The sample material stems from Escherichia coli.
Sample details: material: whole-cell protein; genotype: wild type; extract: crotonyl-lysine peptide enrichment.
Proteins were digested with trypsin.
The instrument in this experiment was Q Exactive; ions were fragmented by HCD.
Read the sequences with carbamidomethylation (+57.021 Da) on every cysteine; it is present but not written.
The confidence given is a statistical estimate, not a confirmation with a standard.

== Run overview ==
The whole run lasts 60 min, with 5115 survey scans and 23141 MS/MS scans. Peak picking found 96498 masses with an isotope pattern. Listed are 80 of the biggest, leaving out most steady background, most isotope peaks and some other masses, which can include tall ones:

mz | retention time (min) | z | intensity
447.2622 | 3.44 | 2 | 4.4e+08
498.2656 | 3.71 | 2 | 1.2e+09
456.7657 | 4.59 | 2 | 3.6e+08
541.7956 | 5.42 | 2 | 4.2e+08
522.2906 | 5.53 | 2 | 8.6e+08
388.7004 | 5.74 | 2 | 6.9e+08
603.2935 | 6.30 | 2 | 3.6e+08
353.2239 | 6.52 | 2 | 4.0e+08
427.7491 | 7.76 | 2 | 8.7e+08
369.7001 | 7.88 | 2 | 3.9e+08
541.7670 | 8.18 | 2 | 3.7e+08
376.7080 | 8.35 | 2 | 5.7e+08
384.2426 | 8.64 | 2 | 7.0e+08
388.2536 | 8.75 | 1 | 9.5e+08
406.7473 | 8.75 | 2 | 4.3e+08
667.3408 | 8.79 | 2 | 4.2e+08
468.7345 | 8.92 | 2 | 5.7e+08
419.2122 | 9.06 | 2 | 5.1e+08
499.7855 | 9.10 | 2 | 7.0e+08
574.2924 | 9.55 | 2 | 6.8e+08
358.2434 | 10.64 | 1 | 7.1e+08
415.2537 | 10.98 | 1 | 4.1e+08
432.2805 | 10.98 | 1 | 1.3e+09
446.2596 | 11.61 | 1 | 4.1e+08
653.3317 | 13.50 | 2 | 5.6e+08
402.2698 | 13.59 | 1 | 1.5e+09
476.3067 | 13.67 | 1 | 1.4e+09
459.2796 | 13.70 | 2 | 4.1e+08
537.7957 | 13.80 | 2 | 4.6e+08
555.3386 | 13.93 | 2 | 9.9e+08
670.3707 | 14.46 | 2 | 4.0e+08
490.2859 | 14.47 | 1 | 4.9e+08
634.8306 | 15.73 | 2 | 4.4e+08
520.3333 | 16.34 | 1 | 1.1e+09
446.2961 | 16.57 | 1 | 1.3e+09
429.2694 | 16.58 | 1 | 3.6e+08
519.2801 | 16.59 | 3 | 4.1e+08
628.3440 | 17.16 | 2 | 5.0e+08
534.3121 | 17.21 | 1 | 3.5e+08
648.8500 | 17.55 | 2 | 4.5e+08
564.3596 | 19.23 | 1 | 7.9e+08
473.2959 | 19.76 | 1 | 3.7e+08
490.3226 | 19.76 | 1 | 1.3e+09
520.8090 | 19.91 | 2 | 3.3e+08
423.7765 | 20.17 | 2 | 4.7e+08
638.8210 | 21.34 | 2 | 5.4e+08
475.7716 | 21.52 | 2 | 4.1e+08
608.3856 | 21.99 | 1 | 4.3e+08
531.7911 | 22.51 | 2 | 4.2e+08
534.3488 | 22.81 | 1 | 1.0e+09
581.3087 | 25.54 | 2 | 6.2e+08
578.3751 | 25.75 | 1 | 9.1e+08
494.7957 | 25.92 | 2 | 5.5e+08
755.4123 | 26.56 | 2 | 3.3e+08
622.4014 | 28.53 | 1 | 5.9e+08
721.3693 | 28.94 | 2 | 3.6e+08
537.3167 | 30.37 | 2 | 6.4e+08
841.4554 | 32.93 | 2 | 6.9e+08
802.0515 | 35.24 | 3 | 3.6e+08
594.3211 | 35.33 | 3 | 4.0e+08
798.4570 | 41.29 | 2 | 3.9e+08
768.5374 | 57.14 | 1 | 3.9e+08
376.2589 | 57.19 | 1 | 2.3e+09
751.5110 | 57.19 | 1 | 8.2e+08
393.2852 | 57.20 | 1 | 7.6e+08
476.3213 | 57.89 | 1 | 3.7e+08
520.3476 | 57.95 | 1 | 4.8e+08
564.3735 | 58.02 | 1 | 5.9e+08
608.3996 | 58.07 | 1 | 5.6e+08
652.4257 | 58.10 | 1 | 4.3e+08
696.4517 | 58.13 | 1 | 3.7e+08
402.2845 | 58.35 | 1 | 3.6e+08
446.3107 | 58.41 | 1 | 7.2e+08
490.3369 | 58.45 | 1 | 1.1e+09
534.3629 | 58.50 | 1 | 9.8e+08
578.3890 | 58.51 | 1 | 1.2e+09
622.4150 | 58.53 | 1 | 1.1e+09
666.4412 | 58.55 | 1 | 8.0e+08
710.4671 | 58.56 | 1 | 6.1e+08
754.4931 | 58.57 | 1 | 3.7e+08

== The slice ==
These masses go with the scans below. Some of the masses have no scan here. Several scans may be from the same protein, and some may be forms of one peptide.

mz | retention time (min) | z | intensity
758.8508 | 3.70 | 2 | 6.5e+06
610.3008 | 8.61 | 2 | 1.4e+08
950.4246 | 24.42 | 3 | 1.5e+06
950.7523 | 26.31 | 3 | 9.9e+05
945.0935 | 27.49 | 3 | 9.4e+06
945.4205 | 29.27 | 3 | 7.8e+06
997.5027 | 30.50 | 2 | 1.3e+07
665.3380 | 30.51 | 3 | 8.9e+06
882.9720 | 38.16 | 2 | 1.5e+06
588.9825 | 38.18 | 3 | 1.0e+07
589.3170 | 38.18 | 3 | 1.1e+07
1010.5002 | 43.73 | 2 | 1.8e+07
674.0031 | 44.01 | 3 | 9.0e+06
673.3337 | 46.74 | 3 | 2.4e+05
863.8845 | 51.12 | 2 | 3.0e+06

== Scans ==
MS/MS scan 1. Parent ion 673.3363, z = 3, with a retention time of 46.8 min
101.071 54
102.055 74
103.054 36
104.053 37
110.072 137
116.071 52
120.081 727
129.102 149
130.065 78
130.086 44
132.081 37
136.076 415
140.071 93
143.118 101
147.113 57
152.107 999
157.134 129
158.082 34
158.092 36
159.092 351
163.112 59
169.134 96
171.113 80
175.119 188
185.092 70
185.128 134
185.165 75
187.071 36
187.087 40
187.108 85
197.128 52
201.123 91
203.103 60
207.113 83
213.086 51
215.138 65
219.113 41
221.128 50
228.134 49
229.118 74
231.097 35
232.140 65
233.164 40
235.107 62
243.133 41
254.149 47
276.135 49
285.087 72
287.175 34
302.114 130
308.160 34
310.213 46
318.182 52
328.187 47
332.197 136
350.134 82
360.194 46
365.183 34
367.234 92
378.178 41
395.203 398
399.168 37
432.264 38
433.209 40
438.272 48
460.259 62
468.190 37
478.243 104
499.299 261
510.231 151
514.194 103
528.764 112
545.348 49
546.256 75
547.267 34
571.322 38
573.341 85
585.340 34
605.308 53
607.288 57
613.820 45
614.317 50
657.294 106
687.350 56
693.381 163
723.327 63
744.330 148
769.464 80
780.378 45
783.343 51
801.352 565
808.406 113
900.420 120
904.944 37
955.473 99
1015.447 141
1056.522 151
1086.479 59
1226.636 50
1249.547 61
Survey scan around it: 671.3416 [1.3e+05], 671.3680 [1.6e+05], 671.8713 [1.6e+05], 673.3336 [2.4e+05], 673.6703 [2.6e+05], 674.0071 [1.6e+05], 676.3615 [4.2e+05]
Peaks accounted for: 175.119 [y1 +R]; 232.140 [y2 +G]; 395.203 [y3 +Y]; 510.231 [y4 +D]; 657.294 [y5 +F]; 744.330 [y6 +S]; 801.352 [y7 +G]; 900.420 [y8 +V]; 1015.447 [y9 +D]; 1086.479 [y10 +A]; 1249.547 [y11 +Y]; 185.128 [b2 +LA]; 332.197 [b3 +F]; 460.259 [b5 +AG]; 573.341 [b6 +L]; 769.464 [b7 +K[+68.0262]]; 158.092 [y1-17]; 378.178 [y3-17]; 783.343 [y7-18]; 157.134 [a2]; 545.348 [a6]; 276.135 [internal FAG]; 350.134 [internal YAD]; 367.234 [internal GLK[+68.0262]]; 438.272 [internal AGLK[+68.0262]]; 546.256 [internal K[+68.0262]YAD]; 120.081 [immonium F]; 136.076 [immonium Y]
Best match: LAFAGLK[+68.0262]YADVGSFDYGR, 0.99

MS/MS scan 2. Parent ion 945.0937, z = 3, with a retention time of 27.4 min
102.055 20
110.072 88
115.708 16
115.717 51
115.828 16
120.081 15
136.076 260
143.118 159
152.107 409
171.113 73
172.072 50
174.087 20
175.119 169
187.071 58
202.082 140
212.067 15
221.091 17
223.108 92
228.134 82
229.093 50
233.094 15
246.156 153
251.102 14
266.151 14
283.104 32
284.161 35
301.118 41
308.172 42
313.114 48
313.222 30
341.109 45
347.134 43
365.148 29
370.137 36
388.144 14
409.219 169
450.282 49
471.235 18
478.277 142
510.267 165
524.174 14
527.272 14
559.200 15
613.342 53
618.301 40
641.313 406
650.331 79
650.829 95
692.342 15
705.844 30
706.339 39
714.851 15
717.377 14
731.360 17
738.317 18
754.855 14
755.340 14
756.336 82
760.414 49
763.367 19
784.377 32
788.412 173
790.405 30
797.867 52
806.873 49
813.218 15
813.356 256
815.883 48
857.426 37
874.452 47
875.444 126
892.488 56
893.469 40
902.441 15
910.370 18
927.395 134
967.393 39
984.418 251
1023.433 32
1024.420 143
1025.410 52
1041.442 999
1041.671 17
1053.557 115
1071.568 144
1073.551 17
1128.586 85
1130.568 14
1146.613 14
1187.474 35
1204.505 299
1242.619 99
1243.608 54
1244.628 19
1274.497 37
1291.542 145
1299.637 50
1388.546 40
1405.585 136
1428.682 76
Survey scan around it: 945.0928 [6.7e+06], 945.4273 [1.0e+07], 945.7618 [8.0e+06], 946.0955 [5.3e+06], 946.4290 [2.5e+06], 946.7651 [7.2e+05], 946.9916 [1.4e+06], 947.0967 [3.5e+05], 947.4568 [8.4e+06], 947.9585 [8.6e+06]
Peaks accounted for: 175.119 [y1 +R]; 246.156 [y2 +A]; 409.219 [y3 +Y]; 510.267 [y4 +T]; 641.313 [y5 +M]; 756.336 [y6 +D]; 813.356 [y7 +G]; 927.395 [y8 +N]; 984.418 [y9 +G]; 1041.442 [y10 +G]; 1204.505 [y11 +Y]; 1291.542 [y12 +S]; 1405.585 [y13 +N]; 1023.433 [y19^2]; 171.113 [b2 +AV]; 228.134 [b3 +G]; 478.277 [b5 +LH]; 788.412 [b7 +YF]; 875.444 [b8 +S]; 1071.568 [b9 +K[+68.0262]]; 1128.586 [b10 +G]; 1242.619 [b11 +N]; 1299.637 [b12 +G]; 650.331 [b12^2]; 1428.682 [b13 +E]; 714.851 [b13^2]; 738.317 [y6-18]; 910.370 [y8-17]; 967.393 [y9-17]; 1024.420 [y10-17]; 1187.474 [y11-17]; 1274.497 [y12-17]; 1388.546 [y13-17]; 857.426 [b8-18]; 1053.557 [b9-18]; 527.272 [b9-18^2]; 705.844 [b13-18^2]; 706.339 [b13-17^2]; 763.367 [b14-17^2]; 806.873 [b15-17^2]; 143.118 [a2]; 450.282 [a5]; 760.414 [a7]; 172.072 [internal GN]; 174.087 [internal NS-28]; 187.071 [internal GE]; 202.082 [internal NS]; 221.091 [internal YG]; 223.108 [internal SY-28]; 229.093 [internal GNG]; 233.094 [internal MT]; 251.102 [internal SY]; 266.151 [internal SK[+68.0262]-18]; 284.161 [internal SK[+68.0262]]; 308.172 [internal GLH]; 347.134 [internal NSY-18]; 365.148 [internal NSY]; 388.144 [internal GENS]; 471.235 [internal GLHY]; 102.055 [immonium E]; 110.072 [immonium H]; 120.081 [immonium F]; 136.076 [immonium Y]; 650.829 [b12^2 isotope]
Best match: AVGLHYFSK[+68.0262]GNGENSYGGNGDMTYAR, 0.99

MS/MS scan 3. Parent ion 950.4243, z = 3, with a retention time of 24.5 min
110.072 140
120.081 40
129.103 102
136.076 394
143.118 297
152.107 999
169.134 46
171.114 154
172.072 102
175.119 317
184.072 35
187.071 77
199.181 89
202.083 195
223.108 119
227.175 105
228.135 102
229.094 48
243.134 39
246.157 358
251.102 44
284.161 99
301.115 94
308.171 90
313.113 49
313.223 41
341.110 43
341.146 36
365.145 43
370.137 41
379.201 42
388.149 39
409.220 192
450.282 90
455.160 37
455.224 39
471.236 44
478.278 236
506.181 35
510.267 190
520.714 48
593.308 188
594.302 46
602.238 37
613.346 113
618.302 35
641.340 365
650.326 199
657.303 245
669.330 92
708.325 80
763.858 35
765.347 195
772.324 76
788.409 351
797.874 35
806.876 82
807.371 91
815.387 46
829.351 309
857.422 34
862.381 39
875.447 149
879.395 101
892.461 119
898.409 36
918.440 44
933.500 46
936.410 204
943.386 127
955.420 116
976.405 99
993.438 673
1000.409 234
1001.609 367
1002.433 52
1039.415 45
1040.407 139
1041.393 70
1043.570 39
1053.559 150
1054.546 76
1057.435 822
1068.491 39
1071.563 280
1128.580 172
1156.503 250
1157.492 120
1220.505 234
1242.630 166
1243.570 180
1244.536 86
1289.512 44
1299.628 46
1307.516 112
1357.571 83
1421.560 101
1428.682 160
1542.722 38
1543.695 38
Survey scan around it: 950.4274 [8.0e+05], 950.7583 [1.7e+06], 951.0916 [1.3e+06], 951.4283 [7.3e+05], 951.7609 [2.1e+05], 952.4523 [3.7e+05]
Compared with scan 2, the neutral mass is about 15.99 Da heavier. Shared peaks include that scan's b10, b11, b12^2, b13, y1, y2, y3 and y4. Shifted by that mass: that scan's y5 to 657.303, y6 to 772.324, y7 to 829.351, y8 to 943.386, y9 to 1000.409.
Peaks accounted for: 175.119 [y1 +R]; 246.157 [y2 +A]; 409.220 [y3 +Y]; 510.267 [y4 +T]; 657.303 [y5 +M[+15.9949]]; 772.324 [y6 +D]; 829.351 [y7 +G]; 943.386 [y8 +N]; 1000.409 [y9 +G]; 1057.435 [y10 +G]; 1220.505 [y11 +Y]; 1307.516 [y12 +S]; 1421.560 [y13 +N]; 171.114 [b2 +AV]; 228.135 [b3 +G]; 478.278 [b5 +LH]; 641.340 [b6 +Y]; 788.409 [b7 +F]; 875.447 [b8 +S]; 1071.563 [b9 +K[+68.0262]]; 1128.580 [b10 +G]; 1242.630 [b11 +N]; 650.326 [b12^2 +G]; 1428.682 [b13 +E]; 1542.722 [b14 +N]; 815.387 [b15^2 +S]; 593.308 [y5-64]; 879.395 [y8-64]; 993.438 [y10-64]; 1039.415 [y10-18]; 1040.407 [y10-17]; 520.714 [y10-17^2]; 1156.503 [y11-64]; 602.238 [y11-17^2]; 1289.512 [y12-18]; 1357.571 [y13-64]; 857.422 [b8-18]; 1053.559 [b9-18]; 1054.546 [b9-17]; 806.876 [b15-17^2]; 1002.433 [b19-17^2]; 143.118 [a2]; 450.282 [a5]; 613.346 [a6]; 1043.570 [a9]; 172.072 [internal GN]; 184.072 [internal NS-18]; 187.071 [internal GE]; 202.083 [internal NS]; 223.108 [internal SY-28]; 229.094 [internal GNG]; 251.102 [internal SY]; 284.161 [internal SK[+68.0262]]; 301.115 [internal NGE]; 308.171 [internal GLH]; 365.145 [internal NSY]; 388.149 [internal GENS]; 455.224 [internal SK[+68.0262]GN]; 471.236 [internal GLHY]; 110.072 [immonium H]; 120.081 [immonium F]; 136.076 [immonium Y]; 807.371 [b15-17^2 isotope]
Best match: AVGLHYFSK[+68.0262]GNGENSYGGNGDM[+15.9949]TYAR, 0.99

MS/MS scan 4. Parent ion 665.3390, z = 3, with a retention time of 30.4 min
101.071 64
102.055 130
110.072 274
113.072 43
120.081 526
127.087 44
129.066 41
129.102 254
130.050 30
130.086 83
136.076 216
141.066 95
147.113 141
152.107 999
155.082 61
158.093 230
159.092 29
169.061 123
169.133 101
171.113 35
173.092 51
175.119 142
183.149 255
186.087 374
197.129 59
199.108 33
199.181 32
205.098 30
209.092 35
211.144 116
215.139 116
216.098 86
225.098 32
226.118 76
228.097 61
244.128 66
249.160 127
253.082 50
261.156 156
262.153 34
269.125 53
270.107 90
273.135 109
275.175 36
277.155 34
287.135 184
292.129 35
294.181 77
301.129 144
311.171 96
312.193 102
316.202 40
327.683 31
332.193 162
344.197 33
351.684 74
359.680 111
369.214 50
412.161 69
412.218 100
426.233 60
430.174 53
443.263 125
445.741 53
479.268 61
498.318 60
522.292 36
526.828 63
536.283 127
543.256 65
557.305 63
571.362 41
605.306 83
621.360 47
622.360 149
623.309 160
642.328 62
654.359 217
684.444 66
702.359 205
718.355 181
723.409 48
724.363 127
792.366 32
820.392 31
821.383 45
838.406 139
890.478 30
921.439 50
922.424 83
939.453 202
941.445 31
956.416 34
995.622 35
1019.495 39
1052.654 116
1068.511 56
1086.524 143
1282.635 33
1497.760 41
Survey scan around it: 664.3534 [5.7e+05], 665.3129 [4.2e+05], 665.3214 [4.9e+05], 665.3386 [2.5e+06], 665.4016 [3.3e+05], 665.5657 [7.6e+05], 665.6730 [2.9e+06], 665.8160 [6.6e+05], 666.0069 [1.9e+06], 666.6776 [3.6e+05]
Peaks accounted for: 147.113 [y1 +K]; 261.156 [y2 +N]; 332.193 [y3 +A]; 536.283 [y5 +GF]; 623.309 [y6 +S]; 724.363 [y7 +T]; 838.406 [y8 +N]; 939.453 [y9 +T]; 1086.524 [y10 +F]; 1282.635 [y11 +K[+68.0262]]; 186.087 [b2 +NA]; 287.135 [b3 +T]; 129.102 [y1-18]; 130.086 [y1-17]; 244.128 [y2-17]; 605.306 [y6-18]; 820.392 [y8-18]; 821.383 [y8-17]; 921.439 [y9-18]; 922.424 [y9-17]; 1068.511 [y10-18]; 169.061 [b2-17]; 269.125 [b3-18]; 270.107 [b3-17]; 890.478 [b8-18]; 445.741 [b8-18^2]; 158.093 [a2]; 292.129 [internal SGF]; 294.181 [internal TPI-18]; 312.193 [internal TPI]; 412.218 [internal TNK[+68.0262]]; 426.233 [internal PITN]; 622.360 [internal PITNK[+68.0262]]; 120.081 [immonium F]
Best match: NATPITNK[+68.0262]FTNTSGFANK, 0.99
Looks chimeric with: HYEIVFM[+15.9949]VHPDQSEQVPGMIER, 4+, precursor 665.07. Ions: 175.119 [y1]; 301.129 [b2]; 430.174 [b3]; 543.256 [b4]; 642.328 [b5]; 702.359 [y6]

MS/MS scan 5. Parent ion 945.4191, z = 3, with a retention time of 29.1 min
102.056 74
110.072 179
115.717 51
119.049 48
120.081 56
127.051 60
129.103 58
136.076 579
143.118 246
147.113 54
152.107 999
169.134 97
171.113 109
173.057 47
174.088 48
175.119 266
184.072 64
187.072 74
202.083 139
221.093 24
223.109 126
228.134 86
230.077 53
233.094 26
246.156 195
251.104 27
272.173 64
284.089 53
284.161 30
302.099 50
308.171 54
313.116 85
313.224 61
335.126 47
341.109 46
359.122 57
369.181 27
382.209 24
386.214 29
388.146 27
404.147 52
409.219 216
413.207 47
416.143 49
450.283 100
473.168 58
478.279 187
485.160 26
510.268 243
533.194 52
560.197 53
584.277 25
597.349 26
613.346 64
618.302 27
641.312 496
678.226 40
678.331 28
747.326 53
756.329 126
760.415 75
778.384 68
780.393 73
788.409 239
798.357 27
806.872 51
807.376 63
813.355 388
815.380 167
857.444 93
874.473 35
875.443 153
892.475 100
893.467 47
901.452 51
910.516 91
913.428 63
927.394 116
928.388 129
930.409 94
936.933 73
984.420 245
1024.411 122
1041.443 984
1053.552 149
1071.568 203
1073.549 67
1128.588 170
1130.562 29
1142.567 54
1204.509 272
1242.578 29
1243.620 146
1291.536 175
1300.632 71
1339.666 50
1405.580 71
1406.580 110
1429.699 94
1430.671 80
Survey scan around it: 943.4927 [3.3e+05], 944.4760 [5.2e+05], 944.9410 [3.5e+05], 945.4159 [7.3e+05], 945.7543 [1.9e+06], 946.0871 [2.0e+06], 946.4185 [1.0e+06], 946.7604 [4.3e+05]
Relative to scan 2, the neutral mass is about 0.98 Da heavier. The peaks in common include scan 2's y6, y7, y8, y9, y10, y11, y12 and y13. Shifted by that mass: that scan's b11 to 1243.620, b12 to 1300.632.
Peaks accounted for: 175.119 [y1 +R]; 246.156 [y2 +A]; 409.219 [y3 +Y]; 510.268 [y4 +T]; 641.312 [y5 +M]; 756.329 [y6 +D]; 813.355 [y7 +G]; 927.394 [y8 +N]; 984.420 [y9 +G]; 1041.443 [y10 +G]; 1204.509 [y11 +Y]; 1291.536 [y12 +S]; 1405.580 [y13 +N]; 171.113 [b2 +AV]; 228.134 [b3 +G]; 478.279 [b5 +LH]; 788.409 [b7 +YF]; 875.443 [b8 +S]; 1071.568 [b9 +K[+68.0262]]; 1128.588 [b10 +G]; 1243.620 [b11 +N[+0.9840]]; 1300.632 [b12 +G]; 1024.411 [y10-17]; 1053.552 [b9-18]; 806.872 [b15-18^2]; 807.376 [b15-17^2]; 143.118 [a2]; 450.283 [a5]; 760.415 [a7]; 173.057 [internal GN[+0.9840]]; 174.088 [internal NS-28]; 184.072 [internal NS-18]; 187.072 [internal GE]; 202.083 [internal NS]; 221.093 [internal YG]; 223.109 [internal SY-28]; 230.077 [internal GN[+0.9840]G]; 233.094 [internal MT]; 251.104 [internal SY]; 284.089 [internal N[+0.9840]GE-18]; 284.161 [internal SK[+68.0262]]; 302.099 [internal N[+0.9840]GE]; 308.171 [internal GLH]; 359.122 [internal GN[+0.9840]GE]; 388.146 [internal GENS]; 416.143 [internal N[+0.9840]GEN]; 102.056 [immonium E]; 110.072 [immonium H]; 120.081 [immonium F]; 136.076 [immonium Y]; 1406.580 [y13 isotope]
Best match: AVGLHYFSK[+68.0262]GN[+0.9840]GENSYGGNGDMTYAR, 0.90

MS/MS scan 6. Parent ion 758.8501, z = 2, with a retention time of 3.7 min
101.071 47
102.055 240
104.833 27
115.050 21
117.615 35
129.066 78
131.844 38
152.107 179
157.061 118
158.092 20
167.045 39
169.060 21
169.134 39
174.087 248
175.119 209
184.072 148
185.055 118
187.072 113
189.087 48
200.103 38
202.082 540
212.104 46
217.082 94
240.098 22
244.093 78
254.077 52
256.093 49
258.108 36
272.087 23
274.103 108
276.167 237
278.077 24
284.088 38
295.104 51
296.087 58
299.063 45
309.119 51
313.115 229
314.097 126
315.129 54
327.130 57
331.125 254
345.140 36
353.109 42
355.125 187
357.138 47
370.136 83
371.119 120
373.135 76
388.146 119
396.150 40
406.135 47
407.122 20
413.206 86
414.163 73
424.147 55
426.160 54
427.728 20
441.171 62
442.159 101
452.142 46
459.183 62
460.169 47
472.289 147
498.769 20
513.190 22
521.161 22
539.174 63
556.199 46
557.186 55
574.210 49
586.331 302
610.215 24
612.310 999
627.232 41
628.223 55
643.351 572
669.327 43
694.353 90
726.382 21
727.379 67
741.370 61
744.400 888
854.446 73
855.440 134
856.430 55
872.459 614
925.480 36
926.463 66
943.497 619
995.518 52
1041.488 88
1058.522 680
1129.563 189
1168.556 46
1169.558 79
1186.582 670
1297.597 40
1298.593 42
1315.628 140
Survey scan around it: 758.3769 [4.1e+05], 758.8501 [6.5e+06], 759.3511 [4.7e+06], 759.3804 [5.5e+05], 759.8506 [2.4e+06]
Peaks accounted for: 175.119 [y1 +R]; 276.167 [y2 +T]; 472.289 [y3 +K[+68.0262]]; 586.331 [y4 +N]; 643.351 [y5 +G]; 744.400 [y6 +T]; 872.459 [y7 +Q]; 943.497 [y8 +A]; 1058.522 [y9 +D]; 1129.563 [y10 +A]; 1186.582 [y11 +G]; 1315.628 [y12 +E]; 202.082 [b2 +NS]; 331.125 [b3 +E]; 388.146 [b4 +G]; 459.183 [b5 +A]; 574.210 [b6 +D]; 158.092 [y1-17]; 727.379 [y6-17]; 854.446 [y7-18]; 855.440 [y7-17]; 427.728 [y7-18^2]; 925.480 [y8-18]; 926.463 [y8-17]; 1041.488 [y9-17]; 1169.558 [y11-17]; 1298.593 [y12-17]; 184.072 [b2-18]; 185.055 [b2-17]; 313.115 [b3-18]; 314.097 [b3-17]; 370.136 [b4-18]; 371.119 [b4-17]; 441.171 [b5-18]; 442.159 [b5-17]; 556.199 [b6-18]; 557.186 [b6-17]; 627.232 [b7-18]; 628.223 [b7-17]; 174.087 [a2]; 129.066 [internal GA]; 169.060 [internal EG-18]; 187.072 [internal EG]; 189.087 [internal SE-28]; 200.103 [internal AQ]; 217.082 [internal SE]; 240.098 [internal EGA-18]; 244.093 [internal GAD]; 256.093 [internal SEG-18]; 258.108 [internal EGA]; 274.103 [internal SEG]; 315.129 [internal DAQ]; 345.140 [internal SEGA]; 373.135 [internal EGAD]; 101.071 [immonium Q]; 102.055 [immonium E]
Best match: NSEGADAQTGNK[+68.0262]TR, 0.90

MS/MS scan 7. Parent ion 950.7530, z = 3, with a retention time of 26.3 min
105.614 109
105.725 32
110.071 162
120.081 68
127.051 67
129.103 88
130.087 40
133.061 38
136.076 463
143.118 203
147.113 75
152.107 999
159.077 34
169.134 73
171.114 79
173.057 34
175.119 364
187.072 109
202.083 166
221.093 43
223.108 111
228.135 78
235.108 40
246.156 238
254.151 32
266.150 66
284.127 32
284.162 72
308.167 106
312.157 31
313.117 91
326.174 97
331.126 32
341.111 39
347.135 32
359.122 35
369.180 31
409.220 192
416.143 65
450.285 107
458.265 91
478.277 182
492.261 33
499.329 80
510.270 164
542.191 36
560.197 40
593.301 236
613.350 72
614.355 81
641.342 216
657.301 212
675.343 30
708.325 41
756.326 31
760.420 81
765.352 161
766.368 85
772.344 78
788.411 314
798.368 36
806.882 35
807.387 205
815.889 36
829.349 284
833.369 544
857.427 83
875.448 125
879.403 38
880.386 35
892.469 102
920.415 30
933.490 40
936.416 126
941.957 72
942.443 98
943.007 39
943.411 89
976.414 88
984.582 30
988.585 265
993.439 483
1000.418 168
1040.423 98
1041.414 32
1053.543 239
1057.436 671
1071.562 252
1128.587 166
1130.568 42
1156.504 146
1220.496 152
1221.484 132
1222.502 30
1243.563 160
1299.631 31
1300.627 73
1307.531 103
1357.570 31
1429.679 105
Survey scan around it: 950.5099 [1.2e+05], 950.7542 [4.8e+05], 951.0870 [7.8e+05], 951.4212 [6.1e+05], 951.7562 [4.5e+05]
Compared with scan 3, this peptide measures about 0.99 Da heavier. Shared peaks include scan 3's y3, y4, y5, y7, y9, y10, y11 and y12. Shifted by that mass, divided by the ion's charge: that scan's b13 to 1429.679, b15^2 to 815.889.
Peaks accounted for: 175.119 [y1 +R]; 246.156 [y2 +A]; 409.220 [y3 +Y]; 510.270 [y4 +T]; 657.301 [y5 +M[+15.9949]]; 772.344 [y6 +D]; 829.349 [y7 +G]; 943.411 [y8 +N]; 1000.418 [y9 +G]; 1057.436 [y10 +G]; 1220.496 [y11 +Y]; 1307.531 [y12 +S]; 171.114 [b2 +AV]; 228.135 [b3 +G]; 478.277 [b5 +LH]; 641.342 [b6 +Y]; 788.411 [b7 +F]; 875.448 [b8 +S]; 1071.562 [b9 +K[+68.0262]]; 1128.587 [b10 +G]; 1300.627 [b12 +N[+0.9840]G]; 1429.679 [b13 +E]; 815.889 [b15^2 +NS]; 492.261 [y4-18]; 593.301 [y5-64]; 765.352 [y7-64]; 879.403 [y8-64]; 936.416 [y9-64]; 993.439 [y10-64]; 1040.423 [y10-17]; 1156.504 [y11-64]; 857.427 [b8-18]; 1053.543 [b9-18]; 806.882 [b15-18^2]; 143.118 [a2]; 450.285 [a5]; 613.350 [a6]; 760.420 [a7]; 159.077 [internal GE-28]; 173.057 [internal GN[+0.9840]]; 187.072 [internal GE]; 202.083 [internal NS]; 221.093 [internal YG]; 235.108 [internal FS]; 254.151 [internal K[+68.0262]G]; 266.150 [internal SK[+68.0262]-18]; 284.162 [internal SK[+68.0262]]; 313.117 [internal ENS-18]; 331.126 [internal ENS]; 359.122 [internal GN[+0.9840]GE]; 369.180 [internal K[+68.0262]GN[+0.9840]]; 416.143 [internal N[+0.9840]GEN]; 110.071 [immonium H]; 120.081 [immonium F]; 136.076 [immonium Y]
Best match: AVGLHYFSK[+68.0262]GN[+0.9840]GENSYGGNGDM[+15.9949]TYAR, 0.90

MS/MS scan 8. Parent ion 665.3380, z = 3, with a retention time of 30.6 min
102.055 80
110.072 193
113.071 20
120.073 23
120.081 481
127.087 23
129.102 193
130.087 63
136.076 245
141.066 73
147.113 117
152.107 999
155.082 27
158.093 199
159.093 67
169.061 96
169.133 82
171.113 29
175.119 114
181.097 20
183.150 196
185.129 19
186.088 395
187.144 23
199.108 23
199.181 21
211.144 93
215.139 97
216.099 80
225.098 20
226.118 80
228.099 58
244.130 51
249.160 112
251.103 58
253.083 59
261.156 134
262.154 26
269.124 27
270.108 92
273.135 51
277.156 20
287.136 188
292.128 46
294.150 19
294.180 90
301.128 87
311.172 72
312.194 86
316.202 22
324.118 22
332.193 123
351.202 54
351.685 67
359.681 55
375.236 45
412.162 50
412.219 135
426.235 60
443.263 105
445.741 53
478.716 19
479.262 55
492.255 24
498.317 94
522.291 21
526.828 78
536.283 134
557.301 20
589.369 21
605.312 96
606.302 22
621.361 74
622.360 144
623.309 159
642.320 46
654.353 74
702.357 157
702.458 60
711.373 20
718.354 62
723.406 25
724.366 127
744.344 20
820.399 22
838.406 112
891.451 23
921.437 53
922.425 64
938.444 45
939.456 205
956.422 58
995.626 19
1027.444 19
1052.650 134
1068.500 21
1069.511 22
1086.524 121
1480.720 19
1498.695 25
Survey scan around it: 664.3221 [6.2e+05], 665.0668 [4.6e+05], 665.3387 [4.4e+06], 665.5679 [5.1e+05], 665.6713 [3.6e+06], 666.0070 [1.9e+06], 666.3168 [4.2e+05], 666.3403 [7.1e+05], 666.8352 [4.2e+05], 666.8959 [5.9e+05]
Same precursor as scan 4 and at about the same time. The peaks in common include scan 4's y1, y2, y3, y5, y7, y8, y9 and y10.
Peaks accounted for: 147.113 [y1 +K]; 261.156 [y2 +N]; 332.193 [y3 +A]; 479.262 [y4 +F]; 536.283 [y5 +G]; 724.366 [y7 +TS]; 838.406 [y8 +N]; 939.456 [y9 +T]; 1086.524 [y10 +F]; 186.088 [b2 +NA]; 287.136 [b3 +T]; 129.102 [y1-18]; 130.087 [y1-17]; 244.130 [y2-17]; 820.399 [y8-18]; 921.437 [y9-18]; 922.425 [y9-17]; 1480.720 [y13-17]; 169.061 [b2-17]; 269.124 [b3-18]; 270.108 [b3-17]; 891.451 [b8-17]; 445.741 [b8-18^2]; 158.093 [a2]; 292.128 [internal SGF]; 294.180 [internal TPI-18]; 312.194 [internal TPI]; 412.219 [internal TNK[+68.0262]]; 426.235 [internal PITN]; 622.360 [internal PITNK[+68.0262]]; 120.081 [immonium F]
Best match: NATPITNK[+68.0262]FTNTSGFANK, 0.99

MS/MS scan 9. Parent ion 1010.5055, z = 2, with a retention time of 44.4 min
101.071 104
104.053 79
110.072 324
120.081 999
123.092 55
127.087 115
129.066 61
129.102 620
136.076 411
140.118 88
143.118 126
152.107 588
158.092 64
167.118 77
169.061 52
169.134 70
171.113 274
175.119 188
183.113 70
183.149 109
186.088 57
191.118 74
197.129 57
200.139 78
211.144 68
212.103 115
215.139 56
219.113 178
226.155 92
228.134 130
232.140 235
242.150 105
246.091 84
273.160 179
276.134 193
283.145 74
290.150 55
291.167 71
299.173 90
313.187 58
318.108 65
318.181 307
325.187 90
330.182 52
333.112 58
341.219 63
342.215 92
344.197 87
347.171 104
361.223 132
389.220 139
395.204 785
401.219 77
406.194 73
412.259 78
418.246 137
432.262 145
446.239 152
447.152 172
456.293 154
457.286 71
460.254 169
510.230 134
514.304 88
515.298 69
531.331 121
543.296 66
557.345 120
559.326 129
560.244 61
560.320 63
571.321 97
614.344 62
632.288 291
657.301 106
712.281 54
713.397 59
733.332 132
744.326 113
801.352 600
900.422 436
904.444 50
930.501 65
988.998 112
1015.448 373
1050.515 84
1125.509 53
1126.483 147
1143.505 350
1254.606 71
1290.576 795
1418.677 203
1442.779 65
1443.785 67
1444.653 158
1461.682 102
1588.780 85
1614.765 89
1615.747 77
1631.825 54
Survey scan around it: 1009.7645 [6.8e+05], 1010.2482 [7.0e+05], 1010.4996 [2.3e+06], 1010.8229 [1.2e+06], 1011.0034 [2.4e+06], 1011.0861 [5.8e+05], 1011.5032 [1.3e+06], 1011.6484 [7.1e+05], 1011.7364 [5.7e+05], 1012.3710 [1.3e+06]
Peaks accounted for: 175.119 [y1 +R]; 232.140 [y2 +G]; 395.204 [y3 +Y]; 510.230 [y4 +D]; 657.301 [y5 +F]; 744.326 [y6 +S]; 801.352 [y7 +G]; 900.422 [y8 +V]; 1015.448 [y9 +D]; 460.254 [b5]; 158.092 [y1-17]; 167.118 [b2-18]; 432.262 [a5]; 242.150 [internal AGL]; 276.134 [internal FAG]; 290.150 [internal AFA]; 347.171 [internal AFAG]; 389.220 [internal FAGL]; 120.081 [immonium F]; 136.076 [immonium Y]
Best match: LAFAGLK[+68.0262]YADVGSFDYGR picked at isotope +2, 0.90

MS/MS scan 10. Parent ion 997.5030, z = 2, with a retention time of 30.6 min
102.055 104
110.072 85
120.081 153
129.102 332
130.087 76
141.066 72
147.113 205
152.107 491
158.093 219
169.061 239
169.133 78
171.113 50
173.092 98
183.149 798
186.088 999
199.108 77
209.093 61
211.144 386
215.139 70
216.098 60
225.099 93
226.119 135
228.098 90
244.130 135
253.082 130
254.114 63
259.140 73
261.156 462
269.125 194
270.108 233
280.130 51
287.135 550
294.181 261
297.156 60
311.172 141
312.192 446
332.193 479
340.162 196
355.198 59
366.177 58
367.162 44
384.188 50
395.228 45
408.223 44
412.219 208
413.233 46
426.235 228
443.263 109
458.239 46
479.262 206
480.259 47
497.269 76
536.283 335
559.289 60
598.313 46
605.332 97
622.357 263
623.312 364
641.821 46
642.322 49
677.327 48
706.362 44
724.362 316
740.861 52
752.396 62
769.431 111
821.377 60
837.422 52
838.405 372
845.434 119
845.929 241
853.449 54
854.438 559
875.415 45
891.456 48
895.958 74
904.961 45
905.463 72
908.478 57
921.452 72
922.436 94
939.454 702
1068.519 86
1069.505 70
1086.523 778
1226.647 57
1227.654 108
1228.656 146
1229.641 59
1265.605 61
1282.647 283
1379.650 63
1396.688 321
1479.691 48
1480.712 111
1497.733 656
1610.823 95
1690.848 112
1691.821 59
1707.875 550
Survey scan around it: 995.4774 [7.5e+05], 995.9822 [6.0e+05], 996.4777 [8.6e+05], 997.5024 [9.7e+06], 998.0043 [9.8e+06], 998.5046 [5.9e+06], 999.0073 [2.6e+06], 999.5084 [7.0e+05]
The same neutral mass as scan 8, at another charge and at about the same time. Recurring here: that scan's y2, y3, y4, y5, y7, y8, y9 and y10.
Peaks accounted for: 147.113 [y1 +K]; 261.156 [y2 +N]; 332.193 [y3 +A]; 479.262 [y4 +F]; 536.283 [y5 +G]; 623.312 [y6 +S]; 724.362 [y7 +T]; 838.405 [y8 +N]; 939.454 [y9 +T]; 1086.523 [y10 +F]; 1282.647 [y11 +K[+68.0262]]; 641.821 [y11^2]; 1396.688 [y12 +N]; 1497.733 [y13 +T]; 1610.823 [y14 +I]; 1707.875 [y15 +P]; 854.438 [y15^2]; 904.961 [y16^2 +T]; 186.088 [b2 +NA]; 287.135 [b3 +T]; 384.188 [b4 +P]; 497.269 [b5 +I]; 908.478 [b8 +TNK[+68.0262]]; 129.102 [y1-18]; 130.087 [y1-17]; 244.130 [y2-17]; 821.377 [y8-17]; 922.436 [y9-17]; 1068.519 [y10-18]; 1069.505 [y10-17]; 1265.605 [y11-17]; 1379.650 [y12-17]; 1480.712 [y13-17]; 740.861 [y13-17^2]; 1690.848 [y15-17]; 845.434 [y15-18^2]; 845.929 [y15-17^2]; 895.958 [y16-18^2]; 169.061 [b2-17]; 269.125 [b3-18]; 270.108 [b3-17]; 366.177 [b4-18]; 367.162 [b4-17]; 891.456 [b8-17]; 158.093 [a2]; 259.140 [a3]; 171.113 [internal TP-28]; 173.092 [internal AT]; 183.149 [internal PI-28]; 199.108 [internal TP]; 211.144 [internal PI]; 215.139 [internal IT]; 216.098 [internal TN]; 294.181 [internal TPI-18]; 311.172 [internal NK[+68.0262]]; 312.192 [internal TPI]; 412.219 [internal TNK[+68.0262]]; 426.235 [internal PITN]; 458.239 [internal NK[+68.0262]F]; 559.289 [internal TNK[+68.0262]F]; 622.357 [internal PITNK[+68.0262]]; 120.081 [immonium F]; 642.322 [y11^2 isotope]; 905.463 [y16^2 isotope]
Best match: NATPITNK[+68.0262]FTNTSGFANK, 0.99

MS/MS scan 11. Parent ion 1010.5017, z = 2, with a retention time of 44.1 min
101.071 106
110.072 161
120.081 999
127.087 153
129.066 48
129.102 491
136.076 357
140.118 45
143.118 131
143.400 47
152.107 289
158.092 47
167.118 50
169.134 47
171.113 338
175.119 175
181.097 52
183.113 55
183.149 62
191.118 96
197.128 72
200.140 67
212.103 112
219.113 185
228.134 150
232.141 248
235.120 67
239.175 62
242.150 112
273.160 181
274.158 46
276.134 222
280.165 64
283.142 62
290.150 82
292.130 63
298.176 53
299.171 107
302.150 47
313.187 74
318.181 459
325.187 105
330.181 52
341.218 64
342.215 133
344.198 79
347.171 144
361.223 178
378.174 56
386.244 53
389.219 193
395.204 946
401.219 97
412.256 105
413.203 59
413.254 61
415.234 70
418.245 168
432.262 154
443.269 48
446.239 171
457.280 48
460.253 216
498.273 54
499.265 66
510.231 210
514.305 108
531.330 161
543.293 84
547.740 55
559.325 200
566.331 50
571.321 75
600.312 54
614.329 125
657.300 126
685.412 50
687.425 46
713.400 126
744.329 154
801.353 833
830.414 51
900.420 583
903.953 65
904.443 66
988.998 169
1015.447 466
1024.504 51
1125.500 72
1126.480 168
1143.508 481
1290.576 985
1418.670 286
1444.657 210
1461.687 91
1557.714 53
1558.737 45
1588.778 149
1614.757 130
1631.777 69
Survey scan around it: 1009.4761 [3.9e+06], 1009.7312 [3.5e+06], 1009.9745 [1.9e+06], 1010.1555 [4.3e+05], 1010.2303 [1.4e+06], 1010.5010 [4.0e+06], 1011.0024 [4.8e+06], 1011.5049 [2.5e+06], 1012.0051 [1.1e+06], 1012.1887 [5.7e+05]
Peaks accounted for: 175.119 [y1 +R]; 232.141 [y2 +G]; 395.204 [y3 +Y]; 510.231 [y4 +D]; 657.300 [y5 +F]; 744.329 [y6 +S]; 801.353 [y7 +G]; 900.420 [y8 +V]; 1015.447 [y9 +D]; 460.253 [b5]; 158.092 [y1-17]; 378.174 [y3-17]; 167.118 [b2-18]; 432.262 [a5]; 242.150 [internal AGL]; 276.134 [internal FAG]; 290.150 [internal AFA]; 292.130 [internal GSF]; 347.171 [internal AFAG]; 389.219 [internal FAGL]; 120.081 [immonium F]; 136.076 [immonium Y]
Best match: LAFAGLK[+68.0262]YADVGSFDYGR picked at isotope +2, 0.90

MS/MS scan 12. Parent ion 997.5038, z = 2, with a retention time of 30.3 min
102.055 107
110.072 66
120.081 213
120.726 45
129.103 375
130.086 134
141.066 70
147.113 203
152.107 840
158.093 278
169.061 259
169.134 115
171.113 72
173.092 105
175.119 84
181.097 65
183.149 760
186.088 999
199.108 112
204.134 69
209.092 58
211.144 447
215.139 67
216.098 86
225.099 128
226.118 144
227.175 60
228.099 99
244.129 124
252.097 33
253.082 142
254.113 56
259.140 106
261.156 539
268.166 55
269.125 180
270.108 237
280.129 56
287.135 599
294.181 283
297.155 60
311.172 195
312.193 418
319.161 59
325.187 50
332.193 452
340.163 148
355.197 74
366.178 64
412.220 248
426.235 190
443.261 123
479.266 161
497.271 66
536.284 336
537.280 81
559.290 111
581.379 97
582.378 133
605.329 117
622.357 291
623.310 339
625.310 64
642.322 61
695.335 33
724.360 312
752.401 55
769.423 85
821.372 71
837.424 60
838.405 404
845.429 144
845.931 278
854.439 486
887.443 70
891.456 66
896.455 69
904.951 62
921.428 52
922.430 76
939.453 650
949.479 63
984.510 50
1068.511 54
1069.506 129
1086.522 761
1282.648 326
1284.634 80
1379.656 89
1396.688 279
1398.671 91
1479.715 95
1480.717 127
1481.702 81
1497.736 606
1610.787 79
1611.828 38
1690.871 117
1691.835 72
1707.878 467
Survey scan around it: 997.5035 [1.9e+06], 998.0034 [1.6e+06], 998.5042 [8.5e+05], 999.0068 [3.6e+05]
Same neutral mass as scan 8, at another charge and at about the same time. Recurring here: scan 8's y2, y3, y4, y5, y7, y8, y9 and y10.
Peaks accounted for: 147.113 [y1 +K]; 261.156 [y2 +N]; 332.193 [y3 +A]; 479.266 [y4 +F]; 536.284 [y5 +G]; 623.310 [y6 +S]; 724.360 [y7 +T]; 838.405 [y8 +N]; 939.453 [y9 +T]; 1086.522 [y10 +F]; 1282.648 [y11 +K[+68.0262]]; 1396.688 [y12 +N]; 1497.736 [y13 +T]; 1707.878 [y15 +PI]; 854.439 [y15^2]; 186.088 [b2 +NA]; 287.135 [b3 +T]; 497.271 [b5 +PI]; 129.103 [y1-18]; 130.086 [y1-17]; 244.129 [y2-17]; 821.372 [y8-17]; 922.430 [y9-17]; 1068.511 [y10-18]; 1379.656 [y12-17]; 1479.715 [y13-18]; 1480.717 [y13-17]; 845.429 [y15-18^2]; 845.931 [y15-17^2]; 896.455 [y16-17^2]; 169.061 [b2-17]; 269.125 [b3-18]; 270.108 [b3-17]; 366.178 [b4-18]; 695.335 [b7-17]; 891.456 [b8-17]; 158.093 [a2]; 259.140 [a3]; 171.113 [internal TP-28]; 173.092 [internal AT]; 181.097 [internal TP-18]; 183.149 [internal PI-28]; 199.108 [internal TP]; 211.144 [internal PI]; 215.139 [internal IT]; 216.098 [internal TN]; 294.181 [internal TPI-18]; 311.172 [internal NK[+68.0262]]; 312.193 [internal TPI]; 412.220 [internal TNK[+68.0262]]; 426.235 [internal PITN]; 559.290 [internal TNK[+68.0262]F]; 622.357 [internal PITNK[+68.0262]]; 769.423 [internal PITNK[+68.0262]F]; 120.081 [immonium F]
Best match: NATPITNK[+68.0262]FTNTSGFANK, 0.99

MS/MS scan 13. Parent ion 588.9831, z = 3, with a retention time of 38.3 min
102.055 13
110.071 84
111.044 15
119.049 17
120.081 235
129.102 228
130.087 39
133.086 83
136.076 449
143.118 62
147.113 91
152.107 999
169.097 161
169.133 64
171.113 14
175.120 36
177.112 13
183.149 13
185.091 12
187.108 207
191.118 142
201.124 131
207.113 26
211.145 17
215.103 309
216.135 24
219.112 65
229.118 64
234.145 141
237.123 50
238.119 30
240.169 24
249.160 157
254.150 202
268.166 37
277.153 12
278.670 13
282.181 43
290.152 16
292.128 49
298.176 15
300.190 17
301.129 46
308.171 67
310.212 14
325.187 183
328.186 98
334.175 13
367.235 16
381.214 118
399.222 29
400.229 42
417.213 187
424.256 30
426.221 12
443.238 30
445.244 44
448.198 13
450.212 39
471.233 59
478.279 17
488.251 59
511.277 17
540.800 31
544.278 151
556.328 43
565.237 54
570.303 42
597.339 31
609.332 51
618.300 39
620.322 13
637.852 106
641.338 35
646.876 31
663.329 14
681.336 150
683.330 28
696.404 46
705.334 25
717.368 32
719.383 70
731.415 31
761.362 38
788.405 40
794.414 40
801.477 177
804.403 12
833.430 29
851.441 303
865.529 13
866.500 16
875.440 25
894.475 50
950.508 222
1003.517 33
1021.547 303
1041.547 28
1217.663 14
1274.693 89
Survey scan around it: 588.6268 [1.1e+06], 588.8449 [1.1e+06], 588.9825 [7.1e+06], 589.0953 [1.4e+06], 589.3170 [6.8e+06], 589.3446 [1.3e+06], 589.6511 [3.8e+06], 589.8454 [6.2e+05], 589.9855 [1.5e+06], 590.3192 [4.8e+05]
Peaks accounted for: 147.113 [y1 +K]; 234.145 [y2 +S]; 381.214 [y3 +F]; 544.278 [y4 +Y]; 681.336 [y5 +H]; 794.414 [y6 +L]; 851.441 [y7 +G]; 426.221 [y7^2]; 950.508 [y8 +V]; 1021.547 [y9 +A]; 511.277 [y9^2]; 1217.663 [y10 +K[+68.0262]]; 609.332 [y10^2]; 1274.693 [y11 +G]; 637.852 [y11^2]; 719.383 [y12^2 +Y]; 833.430 [y14^2 +DL]; 215.103 [b2 +VD]; 328.186 [b3 +L]; 129.102 [y1-18]; 130.087 [y1-17]; 216.135 [y2-18]; 663.329 [y5-18]; 417.213 [y7-18^2]; 187.108 [a2]; 300.190 [a3]; 143.118 [internal AV-28]; 171.113 [internal AV]; 201.124 [internal DL-28]; 229.118 [internal DL]; 240.169 [internal K[+68.0262]A-28]; 249.160 [internal LY-28]; 254.150 [internal GK[+68.0262]]; 268.166 [internal K[+68.0262]A]; 277.153 [internal LY]; 301.129 [internal HY]; 308.171 [internal GLH]; 325.187 [internal GK[+68.0262]A]; 334.175 [internal LYG]; 367.235 [internal K[+68.0262]AV]; 424.256 [internal GK[+68.0262]AV]; 448.198 [internal HYF]; 471.233 [internal GLHY]; 488.251 [internal YGK[+68.0262]A]; 110.071 [immonium H]; 120.081 [immonium F]; 136.076 [immonium Y]
Best match: VDLYGK[+68.0262]AVGLHYFSK, 0.99

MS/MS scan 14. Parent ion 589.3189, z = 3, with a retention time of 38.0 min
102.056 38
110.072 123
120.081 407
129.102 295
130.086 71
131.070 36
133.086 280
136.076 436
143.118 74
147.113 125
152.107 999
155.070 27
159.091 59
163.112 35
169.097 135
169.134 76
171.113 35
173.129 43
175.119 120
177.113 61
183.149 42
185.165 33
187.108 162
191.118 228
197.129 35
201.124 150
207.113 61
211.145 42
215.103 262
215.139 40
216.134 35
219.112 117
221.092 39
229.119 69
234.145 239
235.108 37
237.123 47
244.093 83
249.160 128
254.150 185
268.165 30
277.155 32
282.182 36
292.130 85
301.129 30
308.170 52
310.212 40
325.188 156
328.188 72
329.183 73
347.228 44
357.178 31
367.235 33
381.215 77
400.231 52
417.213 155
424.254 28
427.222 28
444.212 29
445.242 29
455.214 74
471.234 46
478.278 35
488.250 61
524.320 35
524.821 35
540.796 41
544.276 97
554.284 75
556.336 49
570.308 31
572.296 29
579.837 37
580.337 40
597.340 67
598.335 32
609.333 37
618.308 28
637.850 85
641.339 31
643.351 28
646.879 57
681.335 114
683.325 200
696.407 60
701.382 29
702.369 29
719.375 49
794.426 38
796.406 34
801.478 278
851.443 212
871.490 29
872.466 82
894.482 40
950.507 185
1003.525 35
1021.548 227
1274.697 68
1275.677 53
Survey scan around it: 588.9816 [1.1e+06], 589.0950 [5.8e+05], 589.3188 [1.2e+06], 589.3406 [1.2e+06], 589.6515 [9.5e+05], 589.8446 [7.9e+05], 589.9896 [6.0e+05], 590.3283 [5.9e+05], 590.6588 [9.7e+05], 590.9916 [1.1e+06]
Peaks accounted for: 147.113 [y1 +K]; 234.145 [y2 +S]; 381.215 [y3 +F]; 544.276 [y4 +Y]; 681.335 [y5 +H]; 794.426 [y6 +L]; 851.443 [y7 +G]; 950.507 [y8 +V]; 1021.548 [y9 +A]; 609.333 [y10^2 +K[+68.0262]]; 1274.697 [y11 +G]; 637.850 [y11^2]; 719.375 [y12^2 +Y]; 215.103 [b2 +VD]; 328.188 [b3 +L]; 129.102 [y1-18]; 130.086 [y1-17]; 216.134 [y2-18]; 417.213 [y7-18^2]; 1003.525 [y9-18]; 187.108 [a2]; 308.170 [internal GLH]; 325.188 [internal GK[+68.0262]A]; 367.235 [internal K[+68.0262]AV]; 424.254 [internal GK[+68.0262]AV]; 471.234 [internal GLHY]; 488.250 [internal YGK[+68.0262]A]; 110.072 [immonium H]; 120.081 [immonium F]; 136.076 [immonium Y]
Best match: VDLYGK[+68.0262]AVGLHYFSK picked at isotope +1, 0.90

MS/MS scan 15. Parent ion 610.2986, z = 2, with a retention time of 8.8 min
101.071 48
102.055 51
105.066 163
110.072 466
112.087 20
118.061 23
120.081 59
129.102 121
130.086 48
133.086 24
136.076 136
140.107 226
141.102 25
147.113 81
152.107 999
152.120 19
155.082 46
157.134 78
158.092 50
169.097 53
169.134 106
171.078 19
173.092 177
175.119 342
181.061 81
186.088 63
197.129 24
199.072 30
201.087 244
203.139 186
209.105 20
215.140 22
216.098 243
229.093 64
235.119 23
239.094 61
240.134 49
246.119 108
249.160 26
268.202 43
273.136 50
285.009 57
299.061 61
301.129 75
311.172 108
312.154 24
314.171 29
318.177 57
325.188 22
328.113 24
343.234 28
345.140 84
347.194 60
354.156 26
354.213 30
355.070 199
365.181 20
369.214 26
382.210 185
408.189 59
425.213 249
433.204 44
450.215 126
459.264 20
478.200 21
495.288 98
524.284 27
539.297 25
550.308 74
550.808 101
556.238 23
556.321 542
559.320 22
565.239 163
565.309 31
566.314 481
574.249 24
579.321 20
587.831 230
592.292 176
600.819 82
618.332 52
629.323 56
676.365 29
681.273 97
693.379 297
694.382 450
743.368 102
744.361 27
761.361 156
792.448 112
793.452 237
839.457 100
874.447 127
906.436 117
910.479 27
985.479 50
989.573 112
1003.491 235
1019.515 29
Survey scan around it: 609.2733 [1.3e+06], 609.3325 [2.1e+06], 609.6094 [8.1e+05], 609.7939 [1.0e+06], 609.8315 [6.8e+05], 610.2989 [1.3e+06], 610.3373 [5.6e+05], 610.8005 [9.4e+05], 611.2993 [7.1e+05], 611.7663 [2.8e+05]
Peaks accounted for: 147.113 [y1 +K]; 318.177 [y3 +GN]; 433.204 [y4 +D]; 629.323 [y5 +K[+68.0262]]; 743.368 [y6 +N]; 906.436 [y7 +Y]; 1019.515 [y8 +I]; 201.087 [b2 +AE]; 314.171 [b3 +I]; 129.102 [y1-18]; 130.086 [y1-17]; 574.249 [b5-17]; 173.092 [a2]; 102.055 [immonium E]; 136.076 [immonium Y]
Best match: AEIYNK[+68.0262]DGNK, 0.40; alternatively another sequence or form, 0.60

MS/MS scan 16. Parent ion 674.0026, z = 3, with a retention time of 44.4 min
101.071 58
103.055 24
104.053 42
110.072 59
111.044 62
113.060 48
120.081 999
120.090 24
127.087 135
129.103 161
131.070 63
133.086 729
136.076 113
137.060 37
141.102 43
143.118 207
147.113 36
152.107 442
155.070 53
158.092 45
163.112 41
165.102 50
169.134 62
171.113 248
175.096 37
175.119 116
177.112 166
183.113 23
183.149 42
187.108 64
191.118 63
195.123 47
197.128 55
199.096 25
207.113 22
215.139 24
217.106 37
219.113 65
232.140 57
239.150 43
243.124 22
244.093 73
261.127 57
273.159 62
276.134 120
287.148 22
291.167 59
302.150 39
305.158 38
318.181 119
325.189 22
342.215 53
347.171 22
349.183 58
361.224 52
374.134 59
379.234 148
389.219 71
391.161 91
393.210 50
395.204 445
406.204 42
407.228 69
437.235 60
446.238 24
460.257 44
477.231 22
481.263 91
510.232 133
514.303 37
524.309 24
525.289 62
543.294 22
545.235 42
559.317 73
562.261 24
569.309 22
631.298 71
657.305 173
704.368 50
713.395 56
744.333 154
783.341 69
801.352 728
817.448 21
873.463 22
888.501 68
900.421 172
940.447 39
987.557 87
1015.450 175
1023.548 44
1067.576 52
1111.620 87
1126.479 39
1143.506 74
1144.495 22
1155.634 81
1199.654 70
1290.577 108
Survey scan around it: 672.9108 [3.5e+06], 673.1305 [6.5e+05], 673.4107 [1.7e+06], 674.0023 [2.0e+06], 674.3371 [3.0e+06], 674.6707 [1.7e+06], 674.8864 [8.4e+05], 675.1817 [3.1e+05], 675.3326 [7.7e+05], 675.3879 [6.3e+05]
Peaks accounted for: 175.119 [y1 +R]; 232.140 [y2 +G]; 395.204 [y3 +Y]; 510.232 [y4 +D]; 657.305 [y5 +F]; 744.333 [y6 +S]; 801.352 [y7 +G]; 900.421 [y8 +V]; 1015.450 [y9 +D]; 460.257 [b5]; 158.092 [y1-17]; 783.341 [y7-18]; 1199.654 [b11-18]; 276.134 [internal FAG]; 347.171 [internal AFAG]; 389.219 [internal FAGL]; 120.081 [immonium F]; 136.076 [immonium Y]
Best match: LAFAGLK[+68.0262]YADVGSFDYGR picked at isotope +2, 0.90

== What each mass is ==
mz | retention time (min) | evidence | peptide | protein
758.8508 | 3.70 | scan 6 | NSEGADAQTGNK[+68.0262]TR | ompF
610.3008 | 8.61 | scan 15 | AEIYNK[+68.0262]DGNK (only a guess) | ompF (or a close relative), if the peptide is right
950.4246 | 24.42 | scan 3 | AVGLHYFSK[+68.0262]GNGENSYGGNGDM[+15.9949]TYAR | ompF
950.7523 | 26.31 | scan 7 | AVGLHYFSK[+68.0262]GN[+0.9840]GENSYGGNGDM[+15.9949]TYAR | ompF
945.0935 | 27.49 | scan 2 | AVGLHYFSK[+68.0262]GNGENSYGGNGDMTYAR | ompF
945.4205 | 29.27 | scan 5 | AVGLHYFSK[+68.0262]GN[+0.9840]GENSYGGNGDMTYAR | ompF
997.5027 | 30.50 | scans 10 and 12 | NATPITNK[+68.0262]FTNTSGFANK | ompF
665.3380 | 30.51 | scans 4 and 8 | NATPITNK[+68.0262]FTNTSGFANK | ompF
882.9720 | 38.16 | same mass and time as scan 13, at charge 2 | VDLYGK[+68.0262]AVGLHYFSK | ompF
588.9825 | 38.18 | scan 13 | VDLYGK[+68.0262]AVGLHYFSK | ompF
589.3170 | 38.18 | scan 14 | VDLYGK[+68.0262]AVGLHYFSK picked at isotope +1 | ompF
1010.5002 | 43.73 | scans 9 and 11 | LAFAGLK[+68.0262]YADVGSFDYGR picked at isotope +2 | ompF
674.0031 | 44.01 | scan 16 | LAFAGLK[+68.0262]YADVGSFDYGR picked at isotope +2 | ompF
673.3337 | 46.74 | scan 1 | LAFAGLK[+68.0262]YADVGSFDYGR | ompF
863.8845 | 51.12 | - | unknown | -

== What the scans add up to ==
- Scans 1, 2, 3, 4, 5, 6, 7, 8, 9, 10, 11, 12, 13, 14 and 16: 5 peptides of Outer membrane porin F (ompF, P02931). These scans cover residues 33-64, 91-122 and 258-275 of its 362 residues. Scan 15 may belong here too.